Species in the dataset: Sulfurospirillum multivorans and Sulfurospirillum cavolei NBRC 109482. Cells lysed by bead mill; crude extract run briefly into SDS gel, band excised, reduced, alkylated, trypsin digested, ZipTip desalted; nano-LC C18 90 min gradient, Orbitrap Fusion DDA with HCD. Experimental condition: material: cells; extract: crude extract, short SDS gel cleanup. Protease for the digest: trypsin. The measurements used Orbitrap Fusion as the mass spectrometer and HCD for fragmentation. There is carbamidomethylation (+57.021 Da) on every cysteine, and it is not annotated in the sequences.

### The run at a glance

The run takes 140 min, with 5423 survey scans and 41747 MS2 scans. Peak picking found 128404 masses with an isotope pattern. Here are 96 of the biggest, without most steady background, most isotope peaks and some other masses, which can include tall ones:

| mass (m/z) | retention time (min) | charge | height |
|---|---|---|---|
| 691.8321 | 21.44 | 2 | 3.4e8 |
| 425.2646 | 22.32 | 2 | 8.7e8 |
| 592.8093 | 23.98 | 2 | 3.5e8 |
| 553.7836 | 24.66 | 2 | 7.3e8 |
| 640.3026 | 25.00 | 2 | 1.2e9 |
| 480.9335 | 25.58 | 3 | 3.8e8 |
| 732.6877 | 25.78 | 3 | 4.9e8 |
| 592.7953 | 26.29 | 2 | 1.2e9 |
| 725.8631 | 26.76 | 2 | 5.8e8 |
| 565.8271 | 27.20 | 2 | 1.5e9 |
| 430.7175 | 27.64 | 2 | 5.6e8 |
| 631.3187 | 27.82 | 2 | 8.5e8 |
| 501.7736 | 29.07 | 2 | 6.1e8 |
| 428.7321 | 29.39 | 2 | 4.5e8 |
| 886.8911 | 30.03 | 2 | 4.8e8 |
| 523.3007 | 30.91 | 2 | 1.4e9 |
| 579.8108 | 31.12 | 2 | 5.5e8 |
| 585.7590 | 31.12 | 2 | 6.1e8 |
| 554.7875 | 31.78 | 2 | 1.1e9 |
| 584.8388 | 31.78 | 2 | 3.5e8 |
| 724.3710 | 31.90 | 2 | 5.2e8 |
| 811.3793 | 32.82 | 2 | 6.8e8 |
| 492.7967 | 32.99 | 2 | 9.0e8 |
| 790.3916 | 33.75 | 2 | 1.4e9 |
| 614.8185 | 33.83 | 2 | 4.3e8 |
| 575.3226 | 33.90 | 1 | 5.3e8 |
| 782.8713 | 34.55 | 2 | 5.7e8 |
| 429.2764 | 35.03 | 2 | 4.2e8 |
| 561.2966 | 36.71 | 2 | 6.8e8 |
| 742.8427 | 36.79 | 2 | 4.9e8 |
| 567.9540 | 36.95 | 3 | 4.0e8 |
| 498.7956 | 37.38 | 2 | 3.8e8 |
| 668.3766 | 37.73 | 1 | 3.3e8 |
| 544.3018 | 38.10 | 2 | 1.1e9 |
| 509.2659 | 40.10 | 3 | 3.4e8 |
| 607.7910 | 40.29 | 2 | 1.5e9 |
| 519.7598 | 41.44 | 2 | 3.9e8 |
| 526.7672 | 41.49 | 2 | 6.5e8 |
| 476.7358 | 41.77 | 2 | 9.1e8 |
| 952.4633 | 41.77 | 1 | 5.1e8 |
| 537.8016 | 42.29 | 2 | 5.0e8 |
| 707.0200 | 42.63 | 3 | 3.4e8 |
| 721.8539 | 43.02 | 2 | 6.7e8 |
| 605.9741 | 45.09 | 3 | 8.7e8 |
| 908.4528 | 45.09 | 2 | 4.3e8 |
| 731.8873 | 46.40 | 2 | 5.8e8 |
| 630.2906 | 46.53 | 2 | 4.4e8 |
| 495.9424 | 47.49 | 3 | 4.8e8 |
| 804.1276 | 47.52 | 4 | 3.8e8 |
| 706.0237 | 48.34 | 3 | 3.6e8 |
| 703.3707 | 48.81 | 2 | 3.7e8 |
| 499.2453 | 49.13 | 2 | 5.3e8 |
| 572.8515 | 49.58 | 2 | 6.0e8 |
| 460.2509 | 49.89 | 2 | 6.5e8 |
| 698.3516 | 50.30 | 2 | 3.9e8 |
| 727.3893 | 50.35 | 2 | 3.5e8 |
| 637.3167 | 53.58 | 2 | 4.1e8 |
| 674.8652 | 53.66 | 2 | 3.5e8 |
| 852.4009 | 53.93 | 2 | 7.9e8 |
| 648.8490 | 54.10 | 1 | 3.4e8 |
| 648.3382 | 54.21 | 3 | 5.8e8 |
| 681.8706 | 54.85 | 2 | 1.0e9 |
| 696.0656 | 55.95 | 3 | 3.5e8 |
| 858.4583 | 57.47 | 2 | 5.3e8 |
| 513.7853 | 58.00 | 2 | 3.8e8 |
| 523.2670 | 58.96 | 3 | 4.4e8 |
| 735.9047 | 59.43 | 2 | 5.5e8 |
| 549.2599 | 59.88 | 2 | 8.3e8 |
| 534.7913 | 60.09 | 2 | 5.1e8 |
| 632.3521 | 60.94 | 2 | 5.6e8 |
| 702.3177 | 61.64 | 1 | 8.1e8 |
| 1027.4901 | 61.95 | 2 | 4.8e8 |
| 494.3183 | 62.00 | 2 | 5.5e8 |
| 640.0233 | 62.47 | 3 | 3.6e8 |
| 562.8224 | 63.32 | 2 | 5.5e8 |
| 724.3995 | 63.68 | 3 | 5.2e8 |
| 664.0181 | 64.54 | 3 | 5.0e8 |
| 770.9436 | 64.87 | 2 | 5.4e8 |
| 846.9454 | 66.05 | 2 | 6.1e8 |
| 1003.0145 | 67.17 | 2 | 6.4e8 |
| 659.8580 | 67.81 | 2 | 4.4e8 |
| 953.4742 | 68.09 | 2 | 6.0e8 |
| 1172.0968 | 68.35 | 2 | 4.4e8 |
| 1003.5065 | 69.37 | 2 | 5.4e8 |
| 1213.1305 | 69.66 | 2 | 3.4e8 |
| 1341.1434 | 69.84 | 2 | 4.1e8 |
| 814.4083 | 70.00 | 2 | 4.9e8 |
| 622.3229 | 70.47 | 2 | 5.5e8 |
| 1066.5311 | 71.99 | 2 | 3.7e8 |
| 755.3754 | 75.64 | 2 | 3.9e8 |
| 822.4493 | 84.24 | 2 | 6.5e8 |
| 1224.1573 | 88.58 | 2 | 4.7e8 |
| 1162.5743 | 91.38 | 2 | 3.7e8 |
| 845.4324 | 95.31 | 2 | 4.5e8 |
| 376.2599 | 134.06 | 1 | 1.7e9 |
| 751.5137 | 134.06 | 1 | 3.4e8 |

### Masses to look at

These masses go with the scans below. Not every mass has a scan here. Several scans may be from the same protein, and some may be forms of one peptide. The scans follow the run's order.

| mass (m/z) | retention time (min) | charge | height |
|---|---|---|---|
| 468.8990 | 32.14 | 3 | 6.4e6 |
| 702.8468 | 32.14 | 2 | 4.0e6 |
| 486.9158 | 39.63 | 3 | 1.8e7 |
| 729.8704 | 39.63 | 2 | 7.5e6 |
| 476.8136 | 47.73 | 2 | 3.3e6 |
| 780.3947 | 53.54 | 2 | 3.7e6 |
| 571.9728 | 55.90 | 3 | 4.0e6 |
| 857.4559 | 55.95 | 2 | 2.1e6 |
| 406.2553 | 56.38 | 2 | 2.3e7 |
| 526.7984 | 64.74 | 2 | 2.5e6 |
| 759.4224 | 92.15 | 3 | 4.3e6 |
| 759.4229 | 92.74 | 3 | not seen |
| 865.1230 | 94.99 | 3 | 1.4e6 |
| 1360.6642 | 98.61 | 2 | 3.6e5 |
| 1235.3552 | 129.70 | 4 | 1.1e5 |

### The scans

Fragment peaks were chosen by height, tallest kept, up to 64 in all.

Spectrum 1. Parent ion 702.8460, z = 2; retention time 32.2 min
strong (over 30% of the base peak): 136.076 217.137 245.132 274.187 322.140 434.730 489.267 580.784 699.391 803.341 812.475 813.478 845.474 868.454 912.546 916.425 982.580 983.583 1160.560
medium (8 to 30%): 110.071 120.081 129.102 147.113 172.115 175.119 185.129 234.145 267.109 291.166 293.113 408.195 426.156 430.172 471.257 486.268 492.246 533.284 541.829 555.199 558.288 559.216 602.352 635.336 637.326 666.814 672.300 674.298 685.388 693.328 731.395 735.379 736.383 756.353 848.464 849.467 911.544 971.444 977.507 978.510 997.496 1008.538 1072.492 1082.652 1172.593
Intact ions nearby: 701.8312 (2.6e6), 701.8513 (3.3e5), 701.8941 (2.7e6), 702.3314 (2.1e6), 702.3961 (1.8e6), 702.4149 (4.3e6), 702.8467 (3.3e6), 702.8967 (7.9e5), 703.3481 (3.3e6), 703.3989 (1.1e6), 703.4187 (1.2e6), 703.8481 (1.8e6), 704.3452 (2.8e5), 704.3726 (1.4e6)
Peak annotations: y1 +K = 147.113; y2 +S = 234.145; y3 +G = 291.166; y5 +PT = 489.267; y6 +I = 602.352; y7 +E = 731.395; y8 +H = 868.454; y8++ = 434.730; y9 +E = 997.496; y10 +Y = 1160.560; y10++ = 580.784; y11++ +I = 637.326; b2 +MI = 245.132; b3 +Y = 408.195; b5 +EH = 674.298; b6 +E = 803.341; b7 +I = 916.425; y1-H2O = 129.102; y5-H2O = 471.257; a2 = 217.137; EH internal = 267.109; YE internal = 293.113; YEH internal = 430.172; YEHE internal = 559.216; immonium H = 110.071; immonium Y = 136.076
Leading candidate: MIYEHEIPTGSK
Reliability: confident, 99%
Probably mixed in: ACGHEITTPFNR/2 at m/z 701.83, with y1 = 175.119; b4 = 426.156; y4 = 533.284; b5 = 555.199; y6 = 735.379; y7 = 848.464; y8 = 977.507

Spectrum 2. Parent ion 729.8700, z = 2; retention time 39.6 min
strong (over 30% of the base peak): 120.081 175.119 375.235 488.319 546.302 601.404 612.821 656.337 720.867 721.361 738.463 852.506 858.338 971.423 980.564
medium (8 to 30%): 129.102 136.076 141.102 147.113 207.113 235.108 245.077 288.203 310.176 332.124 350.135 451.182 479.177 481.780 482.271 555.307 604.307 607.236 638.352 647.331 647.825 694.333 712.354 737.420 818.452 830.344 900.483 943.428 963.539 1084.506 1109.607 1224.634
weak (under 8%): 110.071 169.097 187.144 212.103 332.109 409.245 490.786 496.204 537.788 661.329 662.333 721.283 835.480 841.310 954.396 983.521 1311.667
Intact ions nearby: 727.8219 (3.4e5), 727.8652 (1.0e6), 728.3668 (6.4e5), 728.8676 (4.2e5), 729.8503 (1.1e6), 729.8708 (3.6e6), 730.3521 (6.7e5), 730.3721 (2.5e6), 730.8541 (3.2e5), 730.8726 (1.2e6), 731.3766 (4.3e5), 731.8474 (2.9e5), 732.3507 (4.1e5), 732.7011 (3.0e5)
Peak annotations: y1 +R = 175.119; y2 +L = 288.203; y3 +S = 375.235; y4 +I = 488.319; y5 +I = 601.404; y6 +H = 738.463; y7 +N = 852.506; y8 +Q = 980.564; y8++ = 490.786; y9 +E = 1109.607; y9++ = 555.307; y10 +D = 1224.634; y10++ = 612.821; y11 +S = 1311.667; y11++ = 656.337; b2 +FS = 235.108; b3 +D = 350.135; b4 +E = 479.177; b5 +Q = 607.236; b6 +N = 721.283; b7 +H = 858.338; b8 +I = 971.423; b9 +I = 1084.506; y7-NH3 = 835.480; y8-NH3 = 963.539; y8-H2O++ = 481.780; y8-NH3++ = 482.271; y9-H2O++ = 546.302; y10-NH3++ = 604.307; y11-H2O++ = 647.331; y11-NH3++ = 647.825; b3-H2O = 332.124; b7-NH3 = 841.310; b8-NH3 = 954.396; a2 = 207.113; a4 = 451.182; a7 = 830.344; a8 = 943.428; precursor-H2O++ = 720.867; precursor-NH3++ = 721.361; DE internal = 245.077; SDE internal = 332.109; immonium H = 110.071; immonium F = 120.081
Leading candidate: FSDEQNHIISLR
Reliability: confident, 99%
Probably mixed in: APNEM[Oxidation]YVTQVYK/2 at m/z 729.85, with y1 = 147.113; b2 = 169.097; y2 = 310.176; y3 = 409.245; y5 = 638.352; y6 = 737.420; y7 = 900.483

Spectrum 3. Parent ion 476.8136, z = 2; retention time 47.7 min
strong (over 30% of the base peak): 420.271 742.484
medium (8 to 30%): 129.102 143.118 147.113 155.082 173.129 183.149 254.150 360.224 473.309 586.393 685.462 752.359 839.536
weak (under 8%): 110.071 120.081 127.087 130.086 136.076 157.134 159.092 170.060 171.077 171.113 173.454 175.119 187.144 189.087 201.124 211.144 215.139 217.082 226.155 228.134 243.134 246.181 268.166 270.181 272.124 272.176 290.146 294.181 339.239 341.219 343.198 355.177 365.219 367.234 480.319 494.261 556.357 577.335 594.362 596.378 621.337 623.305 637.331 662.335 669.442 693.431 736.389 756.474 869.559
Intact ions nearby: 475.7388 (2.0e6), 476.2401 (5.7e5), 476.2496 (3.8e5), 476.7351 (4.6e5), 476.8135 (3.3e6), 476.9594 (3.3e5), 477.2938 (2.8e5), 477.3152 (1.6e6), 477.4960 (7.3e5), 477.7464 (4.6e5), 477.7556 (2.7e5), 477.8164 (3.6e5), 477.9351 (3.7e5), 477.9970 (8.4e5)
Peak annotations: y1 +K = 147.113; y2 +V = 246.181; y3 +N = 360.224; y4 +L = 473.309; y5 +I = 586.393; y6 +V = 685.462; y7 +G = 742.484; y8 +P = 839.536; y8++ = 420.271; b2 +IP = 211.144; b3 +G = 268.166; b4 +V = 367.234; b5 +I = 480.319; y1-H2O = 129.102; y1-NH3 = 130.086; y3-NH3 = 343.198; a2 = 183.149; a4 = 339.239; PG-CO internal = 127.087; PG internal = 155.082; LN internal = 228.134; PGV internal = 254.150; GVI internal = 270.181; ILN internal = 341.219; PGVILN internal = 594.362
Leading candidate: IPGVILNVK
Reliability: confident, 99%

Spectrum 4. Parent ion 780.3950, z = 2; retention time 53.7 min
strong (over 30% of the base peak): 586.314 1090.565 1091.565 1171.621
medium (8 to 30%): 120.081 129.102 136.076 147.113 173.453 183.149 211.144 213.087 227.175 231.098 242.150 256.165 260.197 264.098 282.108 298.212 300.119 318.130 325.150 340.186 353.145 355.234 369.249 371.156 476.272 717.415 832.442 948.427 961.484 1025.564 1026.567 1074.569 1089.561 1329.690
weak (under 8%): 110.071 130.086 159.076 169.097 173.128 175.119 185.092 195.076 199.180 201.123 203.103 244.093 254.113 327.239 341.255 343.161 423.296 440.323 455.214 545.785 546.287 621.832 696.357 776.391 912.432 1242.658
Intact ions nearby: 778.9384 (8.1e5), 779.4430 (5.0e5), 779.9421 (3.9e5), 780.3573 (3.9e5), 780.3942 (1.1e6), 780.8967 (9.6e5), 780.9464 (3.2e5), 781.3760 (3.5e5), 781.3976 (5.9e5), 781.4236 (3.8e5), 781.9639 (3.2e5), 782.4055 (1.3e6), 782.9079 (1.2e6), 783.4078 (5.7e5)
Peak annotations: y1 +K = 147.113; y2 +L = 260.197; y4 +SE = 476.272; y6 +QL = 717.415; y7 +D = 832.442; y8 +E = 961.484; y9 +L = 1074.569; y10 +P = 1171.621; y10++ = 586.314; y11 +A = 1242.658; y11++ = 621.832; y12 +S = 1329.690; b2 +ET = 231.098; b3 +S = 318.130; y1-H2O = 129.102; y1-NH3 = 130.086; b2-H2O = 213.087; b3-H2O = 300.119; b4-H2O = 371.156; a2 = 203.103; SA internal = 159.076; AP internal = 169.097; LS-CO internal = 173.128; PL-CO internal = 183.149; LS internal = 201.123; PL internal = 211.144; QL internal = 242.150; DQ internal = 244.093; PLE internal = 340.186; PLED internal = 455.214; PLEDQL internal = 696.357
Leading candidate: ETSAPLEDQLSELK
Reliability: confident, 99%

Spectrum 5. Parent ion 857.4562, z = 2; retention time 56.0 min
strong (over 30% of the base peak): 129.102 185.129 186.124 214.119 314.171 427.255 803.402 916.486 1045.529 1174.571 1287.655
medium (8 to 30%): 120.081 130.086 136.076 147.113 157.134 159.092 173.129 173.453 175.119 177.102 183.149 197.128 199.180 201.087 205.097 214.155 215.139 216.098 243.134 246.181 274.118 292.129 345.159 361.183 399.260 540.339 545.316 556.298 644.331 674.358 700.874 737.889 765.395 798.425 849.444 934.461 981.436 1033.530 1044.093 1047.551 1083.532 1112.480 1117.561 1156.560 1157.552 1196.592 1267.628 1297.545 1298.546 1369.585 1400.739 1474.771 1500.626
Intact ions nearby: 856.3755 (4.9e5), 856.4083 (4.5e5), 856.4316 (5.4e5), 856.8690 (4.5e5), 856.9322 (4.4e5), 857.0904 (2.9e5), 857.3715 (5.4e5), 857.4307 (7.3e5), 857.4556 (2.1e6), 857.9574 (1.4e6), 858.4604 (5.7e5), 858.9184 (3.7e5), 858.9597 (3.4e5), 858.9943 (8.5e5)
Peak annotations: y1 +K = 147.113; y4 +NRQ = 545.316; y5 +E = 674.358; y6 +E = 803.402; y7 +I = 916.486; y8 +E = 1045.529; y9 +E = 1174.571; y10 +L = 1287.655; y10++ = 644.331; y11 +I = 1400.739; y11++ = 700.874; y12++ +E = 765.395; b2 +LA = 185.129; b3 +E = 314.171; b4 +I = 427.255; b5 +L = 540.339; b7 +EE = 798.425; y1-H2O = 129.102; y1-NH3 = 130.086; y9-H2O = 1156.560; y9-NH3 = 1157.552; a2 = 157.134; a4 = 399.260; AE internal = 201.087; EI-CO internal = 215.139; EI internal = 243.134
Leading candidate: LAEILEEIEENRQK
Reliability: confident, 99%

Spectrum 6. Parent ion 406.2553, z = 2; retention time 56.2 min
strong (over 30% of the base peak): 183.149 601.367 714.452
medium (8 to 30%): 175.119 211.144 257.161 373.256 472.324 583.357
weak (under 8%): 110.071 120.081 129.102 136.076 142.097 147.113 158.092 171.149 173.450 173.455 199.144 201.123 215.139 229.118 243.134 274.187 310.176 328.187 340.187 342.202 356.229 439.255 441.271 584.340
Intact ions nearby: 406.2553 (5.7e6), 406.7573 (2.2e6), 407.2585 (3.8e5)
Peak annotations: y1 +R = 175.119; y5 = 601.367; b2 +IP = 211.144; y1-NH3 = 158.092; y5-H2O = 583.357; y5-NH3 = 584.340; a2 = 183.149; DVI internal = 328.187
Leading candidate: IPVDVIR
Reliability: possible, 45%
Runners-up: something else [possible, 55%]

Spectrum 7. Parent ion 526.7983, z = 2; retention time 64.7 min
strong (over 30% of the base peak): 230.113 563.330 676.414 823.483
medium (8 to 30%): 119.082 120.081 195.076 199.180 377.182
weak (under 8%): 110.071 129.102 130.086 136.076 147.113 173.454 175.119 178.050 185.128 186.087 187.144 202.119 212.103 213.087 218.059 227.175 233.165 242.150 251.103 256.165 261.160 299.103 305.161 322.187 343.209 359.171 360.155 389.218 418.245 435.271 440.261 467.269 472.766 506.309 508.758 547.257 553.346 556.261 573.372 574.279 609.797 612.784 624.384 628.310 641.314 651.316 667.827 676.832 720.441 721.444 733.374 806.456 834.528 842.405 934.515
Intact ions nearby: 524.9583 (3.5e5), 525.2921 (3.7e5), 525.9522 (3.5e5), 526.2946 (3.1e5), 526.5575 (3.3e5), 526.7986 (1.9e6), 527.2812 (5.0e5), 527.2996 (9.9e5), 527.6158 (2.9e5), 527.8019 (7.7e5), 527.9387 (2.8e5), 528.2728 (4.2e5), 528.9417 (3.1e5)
Peak annotations: y1 +R = 175.119; y2 +F = 322.187; y3 +L = 435.271; y4 +A = 506.309; y5 +G = 563.330; y6 +L = 676.414; y7 +F = 823.483; b2 +TQ = 230.113; b3 +F = 377.182; y2-NH3 = 305.161; y3-NH3 = 418.245; y7-NH3 = 806.456; y8-NH3 = 934.515; b2-H2O = 212.103; b2-NH3 = 213.087; b3-H2O = 359.171; b3-NH3 = 360.155; a2 = 202.119; AL internal = 185.128; FL-CO internal = 233.165; LGA internal = 242.150; FL internal = 261.160; QFL internal = 389.218; immonium F = 120.081
Leading candidate: TQFLGALFR
Reliability: confident, 99%
Probably mixed in: DYLHVVDLALGHVK/3 at m/z 526.96, with y1 = 147.113; y4 = 440.261; y5 = 553.346; y6 = 624.384; b5 = 628.310; b7 = 842.405

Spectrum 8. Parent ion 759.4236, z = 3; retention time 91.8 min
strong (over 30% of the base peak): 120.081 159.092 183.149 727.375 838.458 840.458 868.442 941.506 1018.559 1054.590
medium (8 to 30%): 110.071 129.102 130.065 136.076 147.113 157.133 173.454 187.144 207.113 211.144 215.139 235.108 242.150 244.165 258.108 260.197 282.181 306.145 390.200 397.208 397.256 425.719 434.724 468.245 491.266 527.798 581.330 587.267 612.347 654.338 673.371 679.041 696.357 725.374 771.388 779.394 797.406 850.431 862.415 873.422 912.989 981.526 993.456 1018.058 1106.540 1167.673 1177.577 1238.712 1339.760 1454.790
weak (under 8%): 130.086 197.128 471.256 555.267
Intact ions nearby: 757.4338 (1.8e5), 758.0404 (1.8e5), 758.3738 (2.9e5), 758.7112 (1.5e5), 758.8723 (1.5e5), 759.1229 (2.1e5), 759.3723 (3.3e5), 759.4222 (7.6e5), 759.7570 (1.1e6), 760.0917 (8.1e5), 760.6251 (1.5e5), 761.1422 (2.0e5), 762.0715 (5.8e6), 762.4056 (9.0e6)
Peak annotations: y1 +K = 147.113; y2 +L = 260.197; y3 +H = 397.256; y5 +NT = 612.347; y6 +D = 727.375; y7 +L = 840.458; y8 +T = 941.506; y8++ = 471.256; y9 +L = 1054.590; y9++ = 527.798; y10 +L = 1167.673; y11 +A = 1238.712; y12 +T = 1339.760; y13 +D = 1454.790; y17++ = 912.989; y19++ +PI = 1018.058; y19+++ = 679.041; b3 +AGI = 242.150; y1-H2O = 129.102; y1-NH3 = 130.086; ADA internal = 258.108; PIA internal = 282.181; PIAD internal = 397.208; PIADA internal = 468.245; PIADAL internal = 581.330; immonium H = 110.071; y19++ isotope = 1018.559
Leading candidate: AGIPIADALDTALLTLDNTHLK
Reliability: confident, 99%
Probably mixed in: NGVFHVALPTDGWWGFAALMDDDEKIK/4 at m/z 758.87, with b5 = 555.267; b6 = 654.338; b7 = 725.374; b8 = 838.458; y7 = 862.415; y8 = 993.456; y9 = 1106.540; y10 = 1177.577

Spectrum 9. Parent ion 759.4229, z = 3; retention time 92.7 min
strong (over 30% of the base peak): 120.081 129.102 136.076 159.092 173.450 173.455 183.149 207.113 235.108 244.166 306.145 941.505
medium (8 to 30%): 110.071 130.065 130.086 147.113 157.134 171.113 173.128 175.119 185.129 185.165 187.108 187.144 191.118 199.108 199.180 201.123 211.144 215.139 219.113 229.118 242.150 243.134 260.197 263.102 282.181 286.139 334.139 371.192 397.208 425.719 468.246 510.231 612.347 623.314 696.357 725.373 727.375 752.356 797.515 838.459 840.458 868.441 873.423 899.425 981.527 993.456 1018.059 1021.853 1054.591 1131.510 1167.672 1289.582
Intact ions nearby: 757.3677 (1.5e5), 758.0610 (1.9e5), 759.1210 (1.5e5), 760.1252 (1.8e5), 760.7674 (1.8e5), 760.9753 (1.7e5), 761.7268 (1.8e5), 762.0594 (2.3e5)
Same precursor as scan 8. The peaks in common include that scan's y2, y5, y6, y7, y8, y9, y10 and y19++.
Peak annotations: y1 +K = 147.113; y2 +L = 260.197; y5 +NTH = 612.347; y6 +D = 727.375; y7 +L = 840.458; y8 +T = 941.505; y9 +L = 1054.591; y10 +L = 1167.672; y19++ = 1018.059; b3 +AGI = 242.150; y1-H2O = 129.102; y1-NH3 = 130.086; immonium H = 110.071
Leading candidate: AGIPIADALDTALLTLDNTHLK
Reliability: probable, 90%

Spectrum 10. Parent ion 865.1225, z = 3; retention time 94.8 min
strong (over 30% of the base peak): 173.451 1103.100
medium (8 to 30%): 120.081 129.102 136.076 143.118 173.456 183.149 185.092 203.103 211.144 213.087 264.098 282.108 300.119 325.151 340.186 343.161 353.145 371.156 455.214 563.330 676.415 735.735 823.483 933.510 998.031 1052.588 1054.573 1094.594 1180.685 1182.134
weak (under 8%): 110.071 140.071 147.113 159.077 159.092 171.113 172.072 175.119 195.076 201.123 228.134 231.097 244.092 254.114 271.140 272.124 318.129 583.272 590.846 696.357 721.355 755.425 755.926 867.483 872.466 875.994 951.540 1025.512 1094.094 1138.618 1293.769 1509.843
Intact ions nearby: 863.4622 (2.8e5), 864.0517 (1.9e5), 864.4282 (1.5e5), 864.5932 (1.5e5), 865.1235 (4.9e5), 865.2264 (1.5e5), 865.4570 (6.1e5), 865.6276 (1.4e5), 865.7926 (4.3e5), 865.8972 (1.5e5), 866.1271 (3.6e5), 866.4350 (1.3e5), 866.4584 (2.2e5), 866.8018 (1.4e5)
Relative to scan 4, this peptide measures about 1033.57 Da heavier. Recurring here: scan 4's b2 and b3. Shifted by that mass, divided by the ion's charge: that scan's y1 to 1180.685 (y10 here), y2 to 1293.769 (y11 here), y4 to 1509.843 (y13 here), y10++ to 1103.100 (y19++ here), y11++ to 1138.618 (y20++ here).
Peak annotations: y1 +R = 175.119; y5 = 563.330; y6 +L = 676.415; y7 +F = 823.483; y8 +Q = 951.540; y9 +T = 1052.588; y10 +K = 1180.685; y10++ = 590.846; y11 +L = 1293.769; y13 +SE = 1509.843; y13++ = 755.425; y15++ +QL = 875.994; y16++ +D = 933.510; y17++ +E = 998.031; y18++ +L = 1054.573; y19++ +P = 1103.100; y20++ +A = 1138.618; y21++ +S = 1182.134; b2 +ET = 231.097; b3 +S = 318.129; y15-NH3++ = 867.483; y19-H2O++ = 1094.094; y19-NH3++ = 1094.594; b2-H2O = 213.087; b3-H2O = 300.119; b4-H2O = 371.156; a2 = 203.103; LG-CO internal = 143.118; SA internal = 159.077; LG internal = 171.113; PL-CO internal = 183.149; LS internal = 201.123; PL internal = 211.144; DQ internal = 244.092; PLE internal = 340.186; PLED internal = 455.214; PLEDQ internal = 583.272; PLEDQL internal = 696.357; immonium F = 120.081; y13++ isotope = 755.926
Leading candidate: ETSAPLEDQLSELKTQFLGALFR
Reliability: confident, 99%

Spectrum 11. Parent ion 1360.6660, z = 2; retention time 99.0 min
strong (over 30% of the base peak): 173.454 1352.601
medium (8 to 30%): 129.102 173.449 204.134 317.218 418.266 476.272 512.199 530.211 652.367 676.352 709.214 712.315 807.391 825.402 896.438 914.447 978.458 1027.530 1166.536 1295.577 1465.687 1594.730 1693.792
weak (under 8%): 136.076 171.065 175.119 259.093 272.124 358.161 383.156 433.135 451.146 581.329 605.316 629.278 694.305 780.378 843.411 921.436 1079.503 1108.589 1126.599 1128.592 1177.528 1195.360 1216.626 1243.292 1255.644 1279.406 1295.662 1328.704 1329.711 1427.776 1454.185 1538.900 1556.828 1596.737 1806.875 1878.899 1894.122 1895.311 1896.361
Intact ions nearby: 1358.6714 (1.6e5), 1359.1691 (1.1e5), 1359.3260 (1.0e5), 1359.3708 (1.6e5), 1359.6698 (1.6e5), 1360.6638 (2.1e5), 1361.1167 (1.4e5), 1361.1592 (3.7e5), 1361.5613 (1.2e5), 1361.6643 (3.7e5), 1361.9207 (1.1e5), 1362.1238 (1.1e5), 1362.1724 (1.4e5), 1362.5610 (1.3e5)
Peak annotations: y4 = 476.272; y5 +E = 605.316; y6 +A = 676.352; y7 +M = 807.391; y8 +N = 921.436; y9 +G = 978.458; y10 +T = 1079.503; y11 +S = 1166.536; y12 +E = 1295.577; y13 +G = 1352.601; y14 +L = 1465.687; y15 +E = 1594.730; y16 +V = 1693.792; y17 +L = 1806.875; b2 +EE = 259.093; b3 +V = 358.161; b5 +GD = 530.211; b6 +V = 629.278; b8 +TL = 843.411; b9 +A = 914.447; b10 +L = 1027.530; b11 +V = 1126.599; b12 +E = 1255.644; y1-H2O = 129.102; b5-H2O = 512.199; b7-H2O = 712.315; b8-H2O = 825.402; b9-H2O = 896.438; b11-H2O = 1108.589; VGD internal = 272.124
Leading candidate: EEVGDVTLALVELGESTGNMAESLEK
Reliability: confident, 99%

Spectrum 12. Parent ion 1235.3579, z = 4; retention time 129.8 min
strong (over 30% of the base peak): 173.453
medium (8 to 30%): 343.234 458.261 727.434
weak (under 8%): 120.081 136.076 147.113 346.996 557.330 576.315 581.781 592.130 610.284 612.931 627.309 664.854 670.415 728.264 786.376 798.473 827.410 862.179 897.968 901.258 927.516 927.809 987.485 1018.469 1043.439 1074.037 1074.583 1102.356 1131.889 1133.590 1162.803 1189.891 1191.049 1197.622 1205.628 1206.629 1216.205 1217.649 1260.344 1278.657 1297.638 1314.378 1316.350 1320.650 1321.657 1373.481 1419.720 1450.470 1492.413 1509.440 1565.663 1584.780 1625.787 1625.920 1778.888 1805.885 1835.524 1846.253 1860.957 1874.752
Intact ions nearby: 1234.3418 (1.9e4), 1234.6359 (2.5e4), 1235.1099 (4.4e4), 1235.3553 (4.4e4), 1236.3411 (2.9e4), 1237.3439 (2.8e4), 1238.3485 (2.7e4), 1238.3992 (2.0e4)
Peak annotations: -
Leading candidate: no reliable match

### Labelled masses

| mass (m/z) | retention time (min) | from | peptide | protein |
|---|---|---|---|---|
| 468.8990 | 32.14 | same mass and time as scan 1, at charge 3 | MIYEHEIPTGSK | ATP phosphoribosyltransferase regulatory subunit (A0AA86E0M3) |
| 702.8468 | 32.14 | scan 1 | MIYEHEIPTGSK | ATP phosphoribosyltransferase regulatory subunit (A0AA86E0M3) |
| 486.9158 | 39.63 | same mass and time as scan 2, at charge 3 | FSDEQNHIISLR | ATP phosphoribosyltransferase regulatory subunit (A0AA86E0M3) |
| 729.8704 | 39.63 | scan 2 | FSDEQNHIISLR | ATP phosphoribosyltransferase regulatory subunit (A0AA86E0M3) |
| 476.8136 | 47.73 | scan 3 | IPGVILNVK | Type II secretion system protein F (A0AA86ANL8) |
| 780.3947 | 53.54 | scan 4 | ETSAPLEDQLSELK | Type II secretion system protein F (A0AA86ANL8) |
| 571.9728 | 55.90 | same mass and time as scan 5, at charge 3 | LAEILEEIEENRQK | Type II secretion system protein F (A0AA86ANL8) |
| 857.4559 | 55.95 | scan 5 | LAEILEEIEENRQK | Type II secretion system protein F (A0AA86ANL8) |
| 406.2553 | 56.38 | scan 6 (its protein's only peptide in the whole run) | IPVDVIR (only a guess) | Nucleotidyltransferase (A0AA86ALA4), if the peptide is right (rests on one peptide) |
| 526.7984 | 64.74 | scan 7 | TQFLGALFR | Type II secretion system protein F (A0AA86ANL8) |
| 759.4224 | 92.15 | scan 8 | AGIPIADALDTALLTLDNTHLK | Type II secretion system protein F (A0AA86ANL8) |
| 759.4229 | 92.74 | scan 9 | AGIPIADALDTALLTLDNTHLK | Type II secretion system protein F (A0AA86ANL8) |
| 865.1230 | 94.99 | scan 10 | ETSAPLEDQLSELKTQFLGALFR | Type II secretion system protein F (A0AA86ANL8) |
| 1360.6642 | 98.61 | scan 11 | EEVGDVTLALVELGESTGNMAESLEK | Type II secretion system protein F (A0AA86ANL8) |
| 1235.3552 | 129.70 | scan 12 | unlabelled | - |

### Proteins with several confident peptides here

- Scans 1 and 2: 2 peptides of ATP phosphoribosyltransferase regulatory subunit (SMUL_2664, A0AA86E0M3). These scans cover residues 1-12 and 62-73 of its 284 residues.
- Scans 3, 4, 5, 7, 8, 9, 10 and 11: 7 peptides of Type II secretion system protein F (SMUL_1488, A0AA86ANL8). These scans cover residues 35-66, 133-172 and 291-312 of its 413 residues.